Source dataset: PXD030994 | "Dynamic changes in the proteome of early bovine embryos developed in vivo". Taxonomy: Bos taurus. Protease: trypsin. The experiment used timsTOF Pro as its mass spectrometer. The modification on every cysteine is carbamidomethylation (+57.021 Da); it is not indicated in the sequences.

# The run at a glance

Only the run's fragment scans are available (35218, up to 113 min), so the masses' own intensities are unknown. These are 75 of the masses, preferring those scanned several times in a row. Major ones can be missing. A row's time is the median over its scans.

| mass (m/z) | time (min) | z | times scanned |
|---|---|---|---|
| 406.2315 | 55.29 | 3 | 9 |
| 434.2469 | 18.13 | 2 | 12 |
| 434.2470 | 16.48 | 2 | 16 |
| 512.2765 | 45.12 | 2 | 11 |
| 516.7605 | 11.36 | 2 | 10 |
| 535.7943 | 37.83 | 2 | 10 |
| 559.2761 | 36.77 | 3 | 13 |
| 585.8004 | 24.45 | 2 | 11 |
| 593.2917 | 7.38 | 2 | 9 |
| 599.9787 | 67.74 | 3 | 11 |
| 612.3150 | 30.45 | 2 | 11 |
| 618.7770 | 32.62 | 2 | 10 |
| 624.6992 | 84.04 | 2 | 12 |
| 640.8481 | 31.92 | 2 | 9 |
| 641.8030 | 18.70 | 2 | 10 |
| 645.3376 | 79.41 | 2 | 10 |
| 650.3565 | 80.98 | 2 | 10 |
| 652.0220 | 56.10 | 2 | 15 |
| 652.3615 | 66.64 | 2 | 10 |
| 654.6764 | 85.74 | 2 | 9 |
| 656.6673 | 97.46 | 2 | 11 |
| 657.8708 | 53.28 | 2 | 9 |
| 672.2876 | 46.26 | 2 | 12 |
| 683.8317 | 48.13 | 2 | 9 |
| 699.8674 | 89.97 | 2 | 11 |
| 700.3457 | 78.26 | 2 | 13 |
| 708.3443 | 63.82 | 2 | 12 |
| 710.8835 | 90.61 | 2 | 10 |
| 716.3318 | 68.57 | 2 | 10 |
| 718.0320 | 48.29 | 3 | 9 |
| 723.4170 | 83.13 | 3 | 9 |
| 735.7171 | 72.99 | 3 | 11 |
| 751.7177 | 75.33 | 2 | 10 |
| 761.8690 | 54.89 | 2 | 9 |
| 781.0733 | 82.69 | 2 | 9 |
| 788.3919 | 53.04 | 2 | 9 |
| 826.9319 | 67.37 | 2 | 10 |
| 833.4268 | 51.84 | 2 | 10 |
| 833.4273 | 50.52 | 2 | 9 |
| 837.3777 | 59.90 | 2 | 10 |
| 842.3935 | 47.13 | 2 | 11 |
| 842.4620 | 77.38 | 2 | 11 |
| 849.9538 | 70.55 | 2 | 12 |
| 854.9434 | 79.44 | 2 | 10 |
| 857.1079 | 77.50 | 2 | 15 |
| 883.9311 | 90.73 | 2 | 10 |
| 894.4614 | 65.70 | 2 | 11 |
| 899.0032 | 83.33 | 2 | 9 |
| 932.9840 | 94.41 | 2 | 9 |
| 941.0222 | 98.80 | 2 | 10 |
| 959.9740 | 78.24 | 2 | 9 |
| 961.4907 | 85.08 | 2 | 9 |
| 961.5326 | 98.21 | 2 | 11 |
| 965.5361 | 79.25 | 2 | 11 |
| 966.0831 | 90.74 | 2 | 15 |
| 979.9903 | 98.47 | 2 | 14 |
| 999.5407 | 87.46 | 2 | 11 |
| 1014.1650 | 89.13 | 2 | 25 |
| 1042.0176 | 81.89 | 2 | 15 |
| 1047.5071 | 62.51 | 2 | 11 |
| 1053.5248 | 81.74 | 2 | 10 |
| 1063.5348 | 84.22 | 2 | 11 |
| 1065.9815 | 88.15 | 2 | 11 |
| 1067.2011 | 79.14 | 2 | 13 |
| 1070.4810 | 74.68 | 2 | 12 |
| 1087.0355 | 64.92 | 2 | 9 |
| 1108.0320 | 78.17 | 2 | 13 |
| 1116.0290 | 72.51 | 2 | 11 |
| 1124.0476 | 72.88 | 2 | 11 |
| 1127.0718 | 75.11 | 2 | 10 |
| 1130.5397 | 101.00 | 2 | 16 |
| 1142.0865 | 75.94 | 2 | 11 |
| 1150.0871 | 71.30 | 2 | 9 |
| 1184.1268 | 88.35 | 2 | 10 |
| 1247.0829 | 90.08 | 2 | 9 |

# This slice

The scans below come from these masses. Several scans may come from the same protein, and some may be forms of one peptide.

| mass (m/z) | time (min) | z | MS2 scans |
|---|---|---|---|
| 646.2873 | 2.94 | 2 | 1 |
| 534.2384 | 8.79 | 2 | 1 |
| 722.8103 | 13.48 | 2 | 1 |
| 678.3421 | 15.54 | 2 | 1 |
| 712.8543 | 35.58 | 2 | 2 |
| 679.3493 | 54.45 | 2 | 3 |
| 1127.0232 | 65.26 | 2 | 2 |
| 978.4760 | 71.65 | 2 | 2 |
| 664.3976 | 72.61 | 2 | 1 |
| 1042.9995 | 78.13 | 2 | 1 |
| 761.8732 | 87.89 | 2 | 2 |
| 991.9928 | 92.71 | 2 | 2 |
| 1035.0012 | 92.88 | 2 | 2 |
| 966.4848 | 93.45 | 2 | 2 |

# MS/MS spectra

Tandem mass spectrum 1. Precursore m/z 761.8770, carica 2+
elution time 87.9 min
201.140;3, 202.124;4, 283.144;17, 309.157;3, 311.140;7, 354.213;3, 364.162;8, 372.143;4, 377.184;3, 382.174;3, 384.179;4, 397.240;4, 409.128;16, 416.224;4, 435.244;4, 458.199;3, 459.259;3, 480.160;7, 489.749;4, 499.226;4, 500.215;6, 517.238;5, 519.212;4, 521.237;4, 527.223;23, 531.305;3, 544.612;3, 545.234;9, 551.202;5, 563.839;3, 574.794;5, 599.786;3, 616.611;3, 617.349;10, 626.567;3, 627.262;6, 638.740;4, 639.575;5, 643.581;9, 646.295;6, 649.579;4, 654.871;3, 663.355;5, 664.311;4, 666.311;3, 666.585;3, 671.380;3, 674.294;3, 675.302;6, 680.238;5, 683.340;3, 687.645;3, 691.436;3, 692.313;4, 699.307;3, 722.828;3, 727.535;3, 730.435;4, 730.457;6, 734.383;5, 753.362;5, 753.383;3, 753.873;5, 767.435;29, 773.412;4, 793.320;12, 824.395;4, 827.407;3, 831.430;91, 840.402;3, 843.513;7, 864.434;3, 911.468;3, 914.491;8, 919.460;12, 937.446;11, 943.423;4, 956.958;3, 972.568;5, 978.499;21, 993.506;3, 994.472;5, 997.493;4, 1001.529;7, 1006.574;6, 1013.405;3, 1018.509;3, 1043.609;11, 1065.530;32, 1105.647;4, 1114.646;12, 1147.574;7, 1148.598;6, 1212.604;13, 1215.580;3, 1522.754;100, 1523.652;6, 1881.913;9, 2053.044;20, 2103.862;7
Assignment: FYFSFPGEILM(+15.99)R
Confidence: 0.90
Ions assigned: a2 = 283.144 | b2 = 311.140 | int FSF-H2O = 364.162 | int FSF = 382.174 | y7 2+ = 416.224 | y3 = 435.244 | b3 = 458.199 | y8 2+ = 489.749 | a4 = 517.238 | b4-H2O = 527.223 | y4-NH3 = 531.305 | b4 = 545.234 | a5 = 664.311 | b5-H2O = 674.294 | b5 = 692.313 | y6 = 734.383 | prec-NH3 2+ = 753.362 | y7-CH4SO = 767.435 | y7 = 831.430 | y8 = 978.499 | y9-CH4SO = 1001.529 | y9 = 1065.530 | y10-CH4SO = 1148.598 | y10 = 1212.604

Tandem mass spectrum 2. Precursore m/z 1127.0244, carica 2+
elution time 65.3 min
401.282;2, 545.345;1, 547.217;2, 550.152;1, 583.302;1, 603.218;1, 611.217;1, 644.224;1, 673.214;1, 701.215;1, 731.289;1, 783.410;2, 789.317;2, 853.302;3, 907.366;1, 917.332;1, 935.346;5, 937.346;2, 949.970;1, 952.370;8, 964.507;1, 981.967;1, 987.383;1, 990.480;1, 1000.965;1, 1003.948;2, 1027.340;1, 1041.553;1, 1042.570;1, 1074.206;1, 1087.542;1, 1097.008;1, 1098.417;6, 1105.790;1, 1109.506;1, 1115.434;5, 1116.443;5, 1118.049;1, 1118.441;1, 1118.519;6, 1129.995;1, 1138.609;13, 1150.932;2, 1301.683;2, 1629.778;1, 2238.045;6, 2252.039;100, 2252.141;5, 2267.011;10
Assignment: YQM(+15.99)GDQNVYPGPIDNSGLLR
Confidence: 0.90
Ions assigned: y3 = 401.282 | y5 = 545.345 | b5 = 611.217 | b7 = 853.302 | b8-NH3 = 935.346 | b8 = 952.370 | y10 = 1041.553 | b9-NH3 = 1098.417 | b9 = 1115.434 | b9 M+1 = 1116.443 | prec-NH3 2+ = 1118.519 | y11 = 1138.609 | y12 = 1301.683

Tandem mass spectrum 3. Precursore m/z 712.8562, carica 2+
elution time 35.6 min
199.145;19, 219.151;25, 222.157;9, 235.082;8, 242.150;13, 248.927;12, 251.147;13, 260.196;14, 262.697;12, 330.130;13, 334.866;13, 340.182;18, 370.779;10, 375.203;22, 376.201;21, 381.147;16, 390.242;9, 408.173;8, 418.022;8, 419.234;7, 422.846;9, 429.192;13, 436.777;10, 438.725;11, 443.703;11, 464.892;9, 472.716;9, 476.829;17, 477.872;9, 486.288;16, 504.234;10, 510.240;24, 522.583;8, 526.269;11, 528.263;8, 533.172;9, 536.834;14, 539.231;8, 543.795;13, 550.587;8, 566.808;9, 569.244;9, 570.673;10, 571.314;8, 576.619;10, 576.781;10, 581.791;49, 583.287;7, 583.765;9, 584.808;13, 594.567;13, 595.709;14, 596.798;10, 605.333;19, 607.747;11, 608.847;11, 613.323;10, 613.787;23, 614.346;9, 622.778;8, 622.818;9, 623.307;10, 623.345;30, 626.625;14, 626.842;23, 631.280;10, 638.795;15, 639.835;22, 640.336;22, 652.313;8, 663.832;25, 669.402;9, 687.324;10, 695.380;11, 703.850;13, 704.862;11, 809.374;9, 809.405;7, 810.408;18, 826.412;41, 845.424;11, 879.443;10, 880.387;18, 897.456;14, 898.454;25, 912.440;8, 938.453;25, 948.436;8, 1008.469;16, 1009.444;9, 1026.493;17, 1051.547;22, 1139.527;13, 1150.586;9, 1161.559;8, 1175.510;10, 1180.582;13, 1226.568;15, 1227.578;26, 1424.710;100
Assignment: VVAEEAWENHLK
Confidence: 0.90
Ions assigned: b2 = 199.145 | y2 = 260.196 | b5 = 528.263 | y10 2+ = 613.787 | y5-NH3 = 623.307 | b11-NH3 2+ = 631.280 | y5 = 640.336 | prec-H2O 2+ = 703.850 | y6-NH3 = 809.374 | y6 = 826.412 | y7-H2O = 879.443 | y7 = 897.456 | y8-H2O = 1008.469 | y8 = 1026.493 | y10 = 1226.568 | prec = 1424.710

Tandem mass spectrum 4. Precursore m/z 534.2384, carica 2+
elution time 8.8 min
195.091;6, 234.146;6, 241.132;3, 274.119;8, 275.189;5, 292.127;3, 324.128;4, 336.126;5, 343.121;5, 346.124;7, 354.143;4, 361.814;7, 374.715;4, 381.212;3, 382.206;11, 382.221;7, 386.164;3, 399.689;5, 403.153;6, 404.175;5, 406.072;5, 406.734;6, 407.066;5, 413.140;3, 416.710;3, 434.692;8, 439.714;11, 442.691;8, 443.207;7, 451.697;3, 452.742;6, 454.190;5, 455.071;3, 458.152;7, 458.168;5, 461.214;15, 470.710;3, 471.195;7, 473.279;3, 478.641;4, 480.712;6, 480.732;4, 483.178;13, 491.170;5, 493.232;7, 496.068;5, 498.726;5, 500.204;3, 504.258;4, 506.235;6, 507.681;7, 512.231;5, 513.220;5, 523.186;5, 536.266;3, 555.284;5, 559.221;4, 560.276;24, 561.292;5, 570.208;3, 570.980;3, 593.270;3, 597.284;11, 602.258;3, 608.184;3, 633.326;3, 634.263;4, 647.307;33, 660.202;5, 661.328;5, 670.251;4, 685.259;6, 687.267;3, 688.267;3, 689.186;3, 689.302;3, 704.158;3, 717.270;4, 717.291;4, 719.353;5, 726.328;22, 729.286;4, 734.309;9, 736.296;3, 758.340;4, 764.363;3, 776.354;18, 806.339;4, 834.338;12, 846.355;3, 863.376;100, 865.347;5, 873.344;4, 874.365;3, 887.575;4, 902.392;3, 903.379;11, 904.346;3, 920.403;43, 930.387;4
Assignment: FGHESEFSK
Confidence: 0.99
Ions assigned: y2 = 234.146 | int GHE = 324.128 | int ESE = 346.124 | y3 = 381.212 | y8-H2O 2+ = 451.697 | b4 = 471.195 | int HESE = 483.178 | y4-NH3 = 493.232 | y5 = 597.284 | b6 = 687.267 | y6 = 726.328 | a7 = 806.339 | b7 = 834.338 | y7-NH3 = 846.355 | y7 = 863.376 | y8-H2O = 902.392 | y8-NH3 = 903.379 | y8 = 920.403

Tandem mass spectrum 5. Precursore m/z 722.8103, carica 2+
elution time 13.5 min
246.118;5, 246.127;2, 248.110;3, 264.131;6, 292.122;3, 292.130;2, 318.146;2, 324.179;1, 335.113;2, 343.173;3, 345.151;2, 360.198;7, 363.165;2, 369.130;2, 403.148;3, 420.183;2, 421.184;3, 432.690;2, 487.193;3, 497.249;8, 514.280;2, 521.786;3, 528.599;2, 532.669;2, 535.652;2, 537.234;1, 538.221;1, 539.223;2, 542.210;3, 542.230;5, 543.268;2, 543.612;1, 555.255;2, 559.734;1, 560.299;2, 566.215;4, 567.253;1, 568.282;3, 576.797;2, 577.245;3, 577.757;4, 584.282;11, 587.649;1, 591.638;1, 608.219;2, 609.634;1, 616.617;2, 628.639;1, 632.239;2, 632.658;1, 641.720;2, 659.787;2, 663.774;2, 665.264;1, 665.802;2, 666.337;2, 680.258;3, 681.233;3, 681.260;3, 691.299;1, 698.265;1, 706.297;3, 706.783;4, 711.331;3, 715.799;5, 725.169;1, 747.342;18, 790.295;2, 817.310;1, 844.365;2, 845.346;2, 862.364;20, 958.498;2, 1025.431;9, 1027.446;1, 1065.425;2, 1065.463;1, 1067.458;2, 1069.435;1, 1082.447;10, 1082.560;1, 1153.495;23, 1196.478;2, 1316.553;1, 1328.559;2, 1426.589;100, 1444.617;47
Assignment: QYAGYDYSHQGR
Confidence: 0.99
Ions assigned: a2 = 264.131 | b2 = 292.130 | y3-NH3 = 343.173 | b3-H2O = 345.151 | y3 = 360.198 | b3 = 363.165 | b4 = 420.183 | y4 = 497.249 | b5-NH3 = 566.215 | y5-NH3 = 567.253 | y10 2+ = 577.245 | y5 = 584.282 | b6-H2O = 680.258 | b6-NH3 = 681.260 | b6 = 698.265 | y6 = 747.342 | y7-H2O = 844.365 | y7-NH3 = 845.346 | y7 = 862.364 | y8 = 1025.431 | y9-NH3 = 1065.425 | y9 = 1082.447 | y10 = 1153.495 | b10-NH3 = 1196.478 | y11 = 1316.553

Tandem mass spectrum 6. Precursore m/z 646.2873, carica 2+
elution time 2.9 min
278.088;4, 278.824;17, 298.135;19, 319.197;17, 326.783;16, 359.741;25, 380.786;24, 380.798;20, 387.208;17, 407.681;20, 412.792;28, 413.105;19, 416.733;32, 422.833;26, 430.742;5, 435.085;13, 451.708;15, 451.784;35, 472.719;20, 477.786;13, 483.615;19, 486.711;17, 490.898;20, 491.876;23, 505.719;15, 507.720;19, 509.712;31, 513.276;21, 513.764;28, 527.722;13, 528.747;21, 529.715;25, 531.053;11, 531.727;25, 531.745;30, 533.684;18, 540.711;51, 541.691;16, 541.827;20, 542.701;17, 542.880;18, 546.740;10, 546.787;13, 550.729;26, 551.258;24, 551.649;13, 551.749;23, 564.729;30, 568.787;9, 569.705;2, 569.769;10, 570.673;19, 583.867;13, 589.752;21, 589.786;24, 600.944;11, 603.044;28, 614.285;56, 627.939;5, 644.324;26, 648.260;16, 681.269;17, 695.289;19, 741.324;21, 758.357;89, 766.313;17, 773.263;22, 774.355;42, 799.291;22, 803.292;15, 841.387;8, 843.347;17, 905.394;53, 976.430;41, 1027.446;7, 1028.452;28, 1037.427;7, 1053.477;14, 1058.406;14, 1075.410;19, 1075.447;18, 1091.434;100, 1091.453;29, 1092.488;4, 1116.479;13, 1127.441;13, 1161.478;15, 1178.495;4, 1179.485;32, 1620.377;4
Assignment: ISDAM(+15.99)NMGHTAK
Confidence: 0.95
Ions assigned: b3-H2O = 298.135 | y3 = 319.197 | y5 = 513.276 | b11-NH3 2+ = 564.729 | y11 2+ = 589.752 | y6 = 644.324 | b6 = 648.260 | y7-NH3 = 741.324 | y7 = 758.357 | y8 = 905.394 | y9 = 976.430 | y10 = 1091.453 | b11-H2O = 1127.441 | y11-NH3 = 1161.478 | y11 = 1178.495

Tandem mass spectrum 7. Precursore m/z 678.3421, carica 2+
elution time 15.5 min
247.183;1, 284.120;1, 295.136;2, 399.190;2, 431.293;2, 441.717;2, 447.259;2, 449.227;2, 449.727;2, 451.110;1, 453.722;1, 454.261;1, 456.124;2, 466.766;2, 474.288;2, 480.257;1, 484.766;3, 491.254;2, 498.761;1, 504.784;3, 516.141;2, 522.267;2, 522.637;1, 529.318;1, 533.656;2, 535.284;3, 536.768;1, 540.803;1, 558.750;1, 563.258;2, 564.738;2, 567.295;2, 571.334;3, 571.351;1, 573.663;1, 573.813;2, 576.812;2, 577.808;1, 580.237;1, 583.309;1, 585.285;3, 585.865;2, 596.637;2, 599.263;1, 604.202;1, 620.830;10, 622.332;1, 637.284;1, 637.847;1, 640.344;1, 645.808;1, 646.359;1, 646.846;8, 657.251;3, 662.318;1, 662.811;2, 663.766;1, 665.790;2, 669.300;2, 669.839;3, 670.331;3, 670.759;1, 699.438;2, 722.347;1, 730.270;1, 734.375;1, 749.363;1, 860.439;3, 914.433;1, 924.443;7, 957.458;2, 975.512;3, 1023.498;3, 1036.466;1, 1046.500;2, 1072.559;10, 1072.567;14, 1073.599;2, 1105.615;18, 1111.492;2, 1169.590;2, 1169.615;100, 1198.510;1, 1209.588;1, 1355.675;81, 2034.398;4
Assignment: DAPPM(+15.99)EKPEVVK
Confidence: 0.99
Ions assigned: b3 = 284.120 | int KPEV = 454.261 | y4 = 474.288 | y5 = 571.351 | y11 2+ = 620.830 | b6 = 657.251 | prec-NH3 2+ = 669.839 | y6 = 699.438 | y8 = 975.512 | y9 = 1072.567 | y10-CH4SO = 1105.615 | y10 = 1169.615 | b11 = 1209.588 | prec = 1355.675

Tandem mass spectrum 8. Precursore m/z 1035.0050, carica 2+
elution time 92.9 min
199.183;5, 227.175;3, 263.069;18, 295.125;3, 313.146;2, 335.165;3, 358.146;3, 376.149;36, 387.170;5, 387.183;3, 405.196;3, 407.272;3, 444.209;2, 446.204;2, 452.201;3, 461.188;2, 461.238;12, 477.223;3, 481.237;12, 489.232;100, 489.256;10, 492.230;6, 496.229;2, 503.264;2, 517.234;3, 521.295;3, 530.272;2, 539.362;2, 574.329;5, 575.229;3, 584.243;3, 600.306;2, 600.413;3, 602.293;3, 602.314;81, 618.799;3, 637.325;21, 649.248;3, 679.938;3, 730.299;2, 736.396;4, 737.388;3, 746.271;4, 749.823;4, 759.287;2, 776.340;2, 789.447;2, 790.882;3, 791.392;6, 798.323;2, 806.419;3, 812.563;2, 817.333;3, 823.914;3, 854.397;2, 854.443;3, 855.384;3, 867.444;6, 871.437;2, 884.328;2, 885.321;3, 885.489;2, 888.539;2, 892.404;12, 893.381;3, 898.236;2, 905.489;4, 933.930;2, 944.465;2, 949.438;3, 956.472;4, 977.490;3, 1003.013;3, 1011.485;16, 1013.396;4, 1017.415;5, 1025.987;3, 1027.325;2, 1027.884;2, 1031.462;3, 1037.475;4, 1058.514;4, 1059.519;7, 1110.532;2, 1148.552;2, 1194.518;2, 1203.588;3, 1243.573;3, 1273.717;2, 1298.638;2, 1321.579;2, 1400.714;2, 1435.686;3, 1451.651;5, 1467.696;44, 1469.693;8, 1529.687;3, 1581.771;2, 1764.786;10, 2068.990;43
Assignment: DM(+15.99)IILPEMVGSMVGVYNGK
Confidence: 0.99
Ions assigned: int II = 227.175 | b2 = 263.069 | b3-H2O = 358.146 | b3 = 376.149 | a4 = 461.238 | y4 = 481.237 | b4 = 489.232 | b5 = 602.314 | y6 = 637.325 | y7 = 736.396 | y15 2+ = 790.882 | y8 = 867.444 | y18 2+ = 977.490 | y10 = 1011.485 | prec-H2O 2+ = 1025.987 | b9 = 1058.514 | y11 = 1110.532 | y14 = 1467.696 | prec = 2068.990

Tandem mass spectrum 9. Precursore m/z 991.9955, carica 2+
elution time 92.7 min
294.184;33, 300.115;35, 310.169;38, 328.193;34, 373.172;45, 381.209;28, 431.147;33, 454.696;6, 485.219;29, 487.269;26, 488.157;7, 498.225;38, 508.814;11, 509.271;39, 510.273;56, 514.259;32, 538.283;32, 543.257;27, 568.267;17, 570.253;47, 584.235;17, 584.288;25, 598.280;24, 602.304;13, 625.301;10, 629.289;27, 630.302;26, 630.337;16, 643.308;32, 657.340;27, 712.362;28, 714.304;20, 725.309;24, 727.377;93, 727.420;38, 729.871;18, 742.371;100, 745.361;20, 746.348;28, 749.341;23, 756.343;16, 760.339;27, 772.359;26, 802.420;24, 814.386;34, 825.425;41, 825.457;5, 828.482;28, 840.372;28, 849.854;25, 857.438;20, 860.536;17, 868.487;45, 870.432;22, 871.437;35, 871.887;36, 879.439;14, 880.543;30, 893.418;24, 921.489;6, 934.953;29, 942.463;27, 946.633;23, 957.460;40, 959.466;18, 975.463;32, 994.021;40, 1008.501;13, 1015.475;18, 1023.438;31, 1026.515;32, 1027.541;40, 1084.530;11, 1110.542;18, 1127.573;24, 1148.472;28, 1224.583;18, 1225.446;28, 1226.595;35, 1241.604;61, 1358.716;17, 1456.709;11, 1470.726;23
Assignment: VVEWDIQSGLEAFQSFK
Confidence: 0.99
Ions assigned: y2 = 294.184 | b3-H2O = 310.169 | b3 = 328.193 | y3 = 381.209 | y4 = 509.271 | b4 = 514.259 | int WDIQ = 543.257 | b5 = 629.289 | y6 = 727.377 | b6 = 742.371 | b7 = 870.432 | y16 2+ = 942.463 | b8 = 957.460 | y9-H2O = 1008.501 | y9 = 1026.515 | b10-NH3 = 1110.542 | b10 = 1127.573 | y11-NH3 = 1224.583 | y11 = 1241.604 | b13-H2O = 1456.709

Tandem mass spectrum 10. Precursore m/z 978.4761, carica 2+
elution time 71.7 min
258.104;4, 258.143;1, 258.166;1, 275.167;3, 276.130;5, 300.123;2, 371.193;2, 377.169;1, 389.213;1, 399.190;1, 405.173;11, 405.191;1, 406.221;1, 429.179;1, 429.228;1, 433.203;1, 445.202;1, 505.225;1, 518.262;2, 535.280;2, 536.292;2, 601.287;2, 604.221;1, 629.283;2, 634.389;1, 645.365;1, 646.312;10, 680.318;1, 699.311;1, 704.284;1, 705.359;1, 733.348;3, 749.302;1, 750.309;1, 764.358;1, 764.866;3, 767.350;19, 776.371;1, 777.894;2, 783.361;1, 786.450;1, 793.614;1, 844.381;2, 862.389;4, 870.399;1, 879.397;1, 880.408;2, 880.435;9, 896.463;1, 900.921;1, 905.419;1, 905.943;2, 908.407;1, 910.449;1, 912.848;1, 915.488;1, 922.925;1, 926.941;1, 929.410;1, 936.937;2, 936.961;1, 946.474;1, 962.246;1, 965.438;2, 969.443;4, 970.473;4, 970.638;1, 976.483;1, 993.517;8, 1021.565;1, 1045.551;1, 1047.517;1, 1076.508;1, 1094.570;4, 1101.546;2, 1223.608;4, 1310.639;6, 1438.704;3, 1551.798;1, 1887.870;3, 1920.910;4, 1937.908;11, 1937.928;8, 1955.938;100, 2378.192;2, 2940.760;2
Assignment: FQELQSETLISEEFQK
Confidence: 0.99
Ions assigned: y2-NH3 = 258.143 | y2 = 275.167 | b2 = 276.130 | int QEL = 371.193 | b3 = 405.173 | b4 = 518.262 | b5-NH3 = 629.283 | b5 = 646.312 | y5 = 680.318 | b6 = 733.348 | y6 = 767.350 | b7-H2O = 844.381 | b7 = 862.389 | y7 = 880.435 | y8-NH3 = 976.483 | y8 = 993.517 | b9 = 1076.508 | y9 = 1094.570 | y10 = 1223.608 | y11 = 1310.639 | y12 = 1438.704 | y13 = 1551.798 | prec = 1955.938

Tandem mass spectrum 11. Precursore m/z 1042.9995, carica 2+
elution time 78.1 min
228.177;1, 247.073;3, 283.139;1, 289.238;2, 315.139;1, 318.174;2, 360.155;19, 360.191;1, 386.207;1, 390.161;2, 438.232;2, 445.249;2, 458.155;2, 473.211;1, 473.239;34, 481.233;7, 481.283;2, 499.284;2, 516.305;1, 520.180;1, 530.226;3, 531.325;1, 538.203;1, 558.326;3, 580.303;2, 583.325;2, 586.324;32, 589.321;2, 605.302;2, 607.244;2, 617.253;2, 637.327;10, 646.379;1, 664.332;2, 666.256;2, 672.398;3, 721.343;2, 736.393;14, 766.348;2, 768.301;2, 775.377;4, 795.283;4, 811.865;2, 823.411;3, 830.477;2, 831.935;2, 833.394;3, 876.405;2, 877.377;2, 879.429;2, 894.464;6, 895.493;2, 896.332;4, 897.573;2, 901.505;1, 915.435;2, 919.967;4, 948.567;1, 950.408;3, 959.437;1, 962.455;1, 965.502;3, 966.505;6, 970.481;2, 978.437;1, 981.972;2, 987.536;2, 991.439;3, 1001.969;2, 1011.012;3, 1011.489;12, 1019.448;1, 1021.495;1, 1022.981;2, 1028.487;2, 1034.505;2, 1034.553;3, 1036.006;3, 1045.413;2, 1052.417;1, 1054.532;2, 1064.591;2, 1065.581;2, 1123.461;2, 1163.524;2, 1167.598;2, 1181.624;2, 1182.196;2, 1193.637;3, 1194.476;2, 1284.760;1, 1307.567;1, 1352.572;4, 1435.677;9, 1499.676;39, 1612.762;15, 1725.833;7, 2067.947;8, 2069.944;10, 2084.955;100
Against scan 8, this peptide measures about 15.99 Da heavier. Recurring here: scan 8's y4, y6 and y7.
Assignment: DMIILPEM(+15.99)VGSM(+15.99)VGVYNGK
Confidence: 0.98
Ions assigned: b2 = 247.073 | y3 = 318.174 | b3 = 360.155 | b4 = 473.239 | y4 = 481.233 | int PEM(+15.99)VG = 530.226 | a5 = 558.326 | y5 = 580.303 | b5 = 586.324 | int PEM(+15.99)VGS = 617.253 | y6 = 637.327 | y7 = 736.393 | y17 2+ = 919.967 | b8 = 959.437 | y14-CH4SO = 1435.677 | y14 = 1499.676 | y15 = 1612.762 | y16 = 1725.833

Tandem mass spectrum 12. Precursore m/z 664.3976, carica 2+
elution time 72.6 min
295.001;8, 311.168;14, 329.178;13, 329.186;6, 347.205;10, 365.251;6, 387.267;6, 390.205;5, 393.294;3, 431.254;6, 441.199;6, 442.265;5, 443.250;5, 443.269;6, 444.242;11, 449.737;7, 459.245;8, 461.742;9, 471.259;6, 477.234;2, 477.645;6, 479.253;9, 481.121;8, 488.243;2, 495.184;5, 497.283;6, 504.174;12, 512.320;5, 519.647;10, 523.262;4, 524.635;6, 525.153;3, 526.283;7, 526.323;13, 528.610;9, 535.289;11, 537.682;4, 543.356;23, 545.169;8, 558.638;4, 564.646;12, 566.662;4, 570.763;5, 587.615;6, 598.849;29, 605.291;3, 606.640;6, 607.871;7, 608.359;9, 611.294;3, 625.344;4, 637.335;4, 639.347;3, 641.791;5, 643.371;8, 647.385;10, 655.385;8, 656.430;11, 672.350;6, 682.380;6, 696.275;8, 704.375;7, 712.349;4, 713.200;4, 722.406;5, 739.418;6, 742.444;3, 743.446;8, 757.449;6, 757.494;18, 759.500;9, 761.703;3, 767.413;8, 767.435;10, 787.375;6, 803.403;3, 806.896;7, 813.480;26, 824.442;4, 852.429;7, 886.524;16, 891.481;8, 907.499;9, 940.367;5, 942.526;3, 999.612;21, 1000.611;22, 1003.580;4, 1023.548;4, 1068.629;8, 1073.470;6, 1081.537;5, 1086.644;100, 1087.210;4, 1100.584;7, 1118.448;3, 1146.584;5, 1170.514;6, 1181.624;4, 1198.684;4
Assignment: IQSLETLGVLVR
Confidence: 0.99
Ions assigned: b3-H2O = 311.168 | int QSL = 329.178 | b3 = 329.186 | y3 = 387.267 | b4 = 442.265 | y5-NH3 = 526.323 | y5 = 543.356 | y11-H2O 2+ = 598.849 | y11 2+ = 607.871 | prec-H2O 2+ = 655.385 | y6 = 656.430 | b6 = 672.350 | y7 = 757.494 | b7-H2O = 767.435 | b8-H2O = 824.442 | y8 = 886.524 | y9 = 999.612 | y9 M+1 = 1000.611 | y10-H2O = 1068.629 | y10 = 1086.644

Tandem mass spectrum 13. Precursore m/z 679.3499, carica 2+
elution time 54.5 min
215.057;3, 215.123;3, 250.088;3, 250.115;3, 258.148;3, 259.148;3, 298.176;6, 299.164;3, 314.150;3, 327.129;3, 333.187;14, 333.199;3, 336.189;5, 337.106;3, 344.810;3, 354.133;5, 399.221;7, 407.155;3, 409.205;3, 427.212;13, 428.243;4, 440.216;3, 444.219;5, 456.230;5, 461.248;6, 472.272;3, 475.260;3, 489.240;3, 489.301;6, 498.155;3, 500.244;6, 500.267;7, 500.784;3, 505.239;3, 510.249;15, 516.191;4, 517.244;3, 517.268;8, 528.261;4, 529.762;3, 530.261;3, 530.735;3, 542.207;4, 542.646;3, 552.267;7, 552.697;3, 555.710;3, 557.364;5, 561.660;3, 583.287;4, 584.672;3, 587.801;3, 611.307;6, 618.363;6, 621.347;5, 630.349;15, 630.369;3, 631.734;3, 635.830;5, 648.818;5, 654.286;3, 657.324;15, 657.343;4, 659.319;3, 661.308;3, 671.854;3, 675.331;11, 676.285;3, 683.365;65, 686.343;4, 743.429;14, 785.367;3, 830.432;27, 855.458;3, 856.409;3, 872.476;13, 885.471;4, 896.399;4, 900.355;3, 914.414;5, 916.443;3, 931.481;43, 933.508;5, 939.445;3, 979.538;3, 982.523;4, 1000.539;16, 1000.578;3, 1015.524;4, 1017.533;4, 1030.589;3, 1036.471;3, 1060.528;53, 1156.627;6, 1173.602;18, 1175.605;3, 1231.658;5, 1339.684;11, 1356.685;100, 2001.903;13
Assignment: SPIETFPNDPIK
Confidence: 0.99
Ions assigned: b3 = 298.176 | int PND = 327.129 | a4 = 399.221 | b4-H2O = 409.205 | b4 = 427.212 | y4 = 472.272 | a5 = 500.267 | b5-H2O = 510.249 | b5 = 528.261 | y11 2+ = 635.830 | b6-H2O = 657.324 | b6 = 675.331 | y6 = 683.365 | y7 = 830.432 | y8 = 931.481 | y9 = 1060.528 | y10 = 1173.602

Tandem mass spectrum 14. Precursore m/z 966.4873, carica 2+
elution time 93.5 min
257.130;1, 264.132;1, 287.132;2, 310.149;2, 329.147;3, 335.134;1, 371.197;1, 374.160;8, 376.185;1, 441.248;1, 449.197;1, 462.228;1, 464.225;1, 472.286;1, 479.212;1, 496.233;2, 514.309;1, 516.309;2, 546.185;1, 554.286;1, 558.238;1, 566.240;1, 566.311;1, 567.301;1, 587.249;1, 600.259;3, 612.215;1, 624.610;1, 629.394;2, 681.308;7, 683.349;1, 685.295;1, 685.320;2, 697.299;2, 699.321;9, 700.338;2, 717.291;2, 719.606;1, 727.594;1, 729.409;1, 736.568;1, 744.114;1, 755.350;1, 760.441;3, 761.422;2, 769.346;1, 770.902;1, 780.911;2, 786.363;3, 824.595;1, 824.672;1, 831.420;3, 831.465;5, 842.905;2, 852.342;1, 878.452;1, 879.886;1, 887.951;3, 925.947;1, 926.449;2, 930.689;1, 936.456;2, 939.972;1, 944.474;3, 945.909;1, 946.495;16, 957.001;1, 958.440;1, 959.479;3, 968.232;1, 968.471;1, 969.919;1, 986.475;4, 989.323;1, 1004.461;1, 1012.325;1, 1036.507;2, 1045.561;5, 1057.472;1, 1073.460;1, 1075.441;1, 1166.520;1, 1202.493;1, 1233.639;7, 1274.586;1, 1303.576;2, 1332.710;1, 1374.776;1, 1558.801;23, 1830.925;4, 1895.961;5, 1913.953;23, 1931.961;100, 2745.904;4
Assignment: TGNTPEVSTVDAMLDLIR
Confidence: 0.99
Ions assigned: b4 = 374.160 | y4 = 516.309 | b6 = 600.259 | y5 = 629.394 | b7-H2O = 681.308 | b7 = 699.321 | y6 = 760.441 | y14-H2O 2+ = 770.902 | b8 = 786.363 | y7 = 831.465 | y16-H2O 2+ = 878.452 | y8 = 946.495 | b10-H2O = 968.471 | b10 = 986.475 | y9 = 1045.561 | y11 = 1233.639 | b13 = 1303.576 | y12 = 1332.710 | y14 = 1558.801 | y17 = 1830.925 | prec = 1931.961

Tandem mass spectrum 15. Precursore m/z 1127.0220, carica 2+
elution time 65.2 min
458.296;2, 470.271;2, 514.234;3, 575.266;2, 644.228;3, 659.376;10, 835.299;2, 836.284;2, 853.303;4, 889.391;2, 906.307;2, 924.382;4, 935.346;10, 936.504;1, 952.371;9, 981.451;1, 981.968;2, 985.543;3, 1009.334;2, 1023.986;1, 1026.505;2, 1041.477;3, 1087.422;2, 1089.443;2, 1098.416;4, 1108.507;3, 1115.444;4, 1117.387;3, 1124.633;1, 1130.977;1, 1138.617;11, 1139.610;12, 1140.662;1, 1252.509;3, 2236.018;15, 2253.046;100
Same precursor as scan 2 and at about the same time. Shared peaks include scan 2's b7, b8, b9 and y11.
Assignment: YQM(+15.99)GDQNVYPGPIDNSGLLR
Confidence: 0.60
Ions assigned: y6 = 659.376 | b7-H2O = 835.299 | b7-NH3 = 836.284 | b7 = 853.303 | a8 = 924.382 | b8-NH3 = 935.346 | b8 = 952.371 | y18 2+ = 981.451 | b9-NH3 = 1098.416 | b9 = 1115.444 | y11 = 1138.617 | prec = 2253.046

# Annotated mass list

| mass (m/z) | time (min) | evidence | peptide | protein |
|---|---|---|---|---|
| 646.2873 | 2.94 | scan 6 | ISDAM(+15.99)NMGHTAK | COQ9 |
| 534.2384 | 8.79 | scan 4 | FGHESEFSK | ZNF638 |
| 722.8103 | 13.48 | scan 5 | QYAGYDYSHQGR | YIPF5 |
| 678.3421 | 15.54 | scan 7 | DAPPM(+15.99)EKPEVVK | RPS15 |
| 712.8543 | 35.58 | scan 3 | VVAEEAWENHLK | USP15 |
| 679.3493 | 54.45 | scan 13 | SPIETFPNDPIK | ACP3 |
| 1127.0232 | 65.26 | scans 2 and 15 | YQM(+15.99)GDQNVYPGPIDNSGLLR | USP15 |
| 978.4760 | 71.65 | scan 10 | FQELQSETLISEEFQK | ACP3 |
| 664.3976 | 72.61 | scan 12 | IQSLETLGVLVR | IPO4 |
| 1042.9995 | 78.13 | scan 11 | DMIILPEM(+15.99)VGSM(+15.99)VGVYNGK | RPS15 |
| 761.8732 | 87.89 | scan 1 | FYFSFPGEILM(+15.99)R | SLC1A1 |
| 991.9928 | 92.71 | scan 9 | VVEWDIQSGLEAFQSFK | CD58 |
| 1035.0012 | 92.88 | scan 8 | DM(+15.99)IILPEMVGSMVGVYNGK | RPS15 |
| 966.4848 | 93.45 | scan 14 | TGNTPEVSTVDAMLDLIR | SLC1A1 |

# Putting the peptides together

- Scans 1 and 14: 2 peptides of Excitatory amino acid transporter 3 (SLC1A1, Q95135). These scans cover residues 50-61 and 130-147 of its 524 residues.
- Scans 2 and 3: 2 peptides of Ubiquitin carboxyl-terminal hydrolase 15 (USP15, Q2HJE4). These scans cover residues 53-72 and 388-399 of its 952 residues. Scan 15 may belong here too.
- Scans 7, 8 and 11: 2 peptides of Small ribosomal subunit protein uS19 (RPS15, Q56K10). These scans cover residues 66-77 and 82-100 of its 145 residues.
- Scans 10 and 13: 2 peptides of Prostatic acid phosphatase (ACP3, A6H730). These scans cover residues 50-61 and 166-181 of its 387 residues.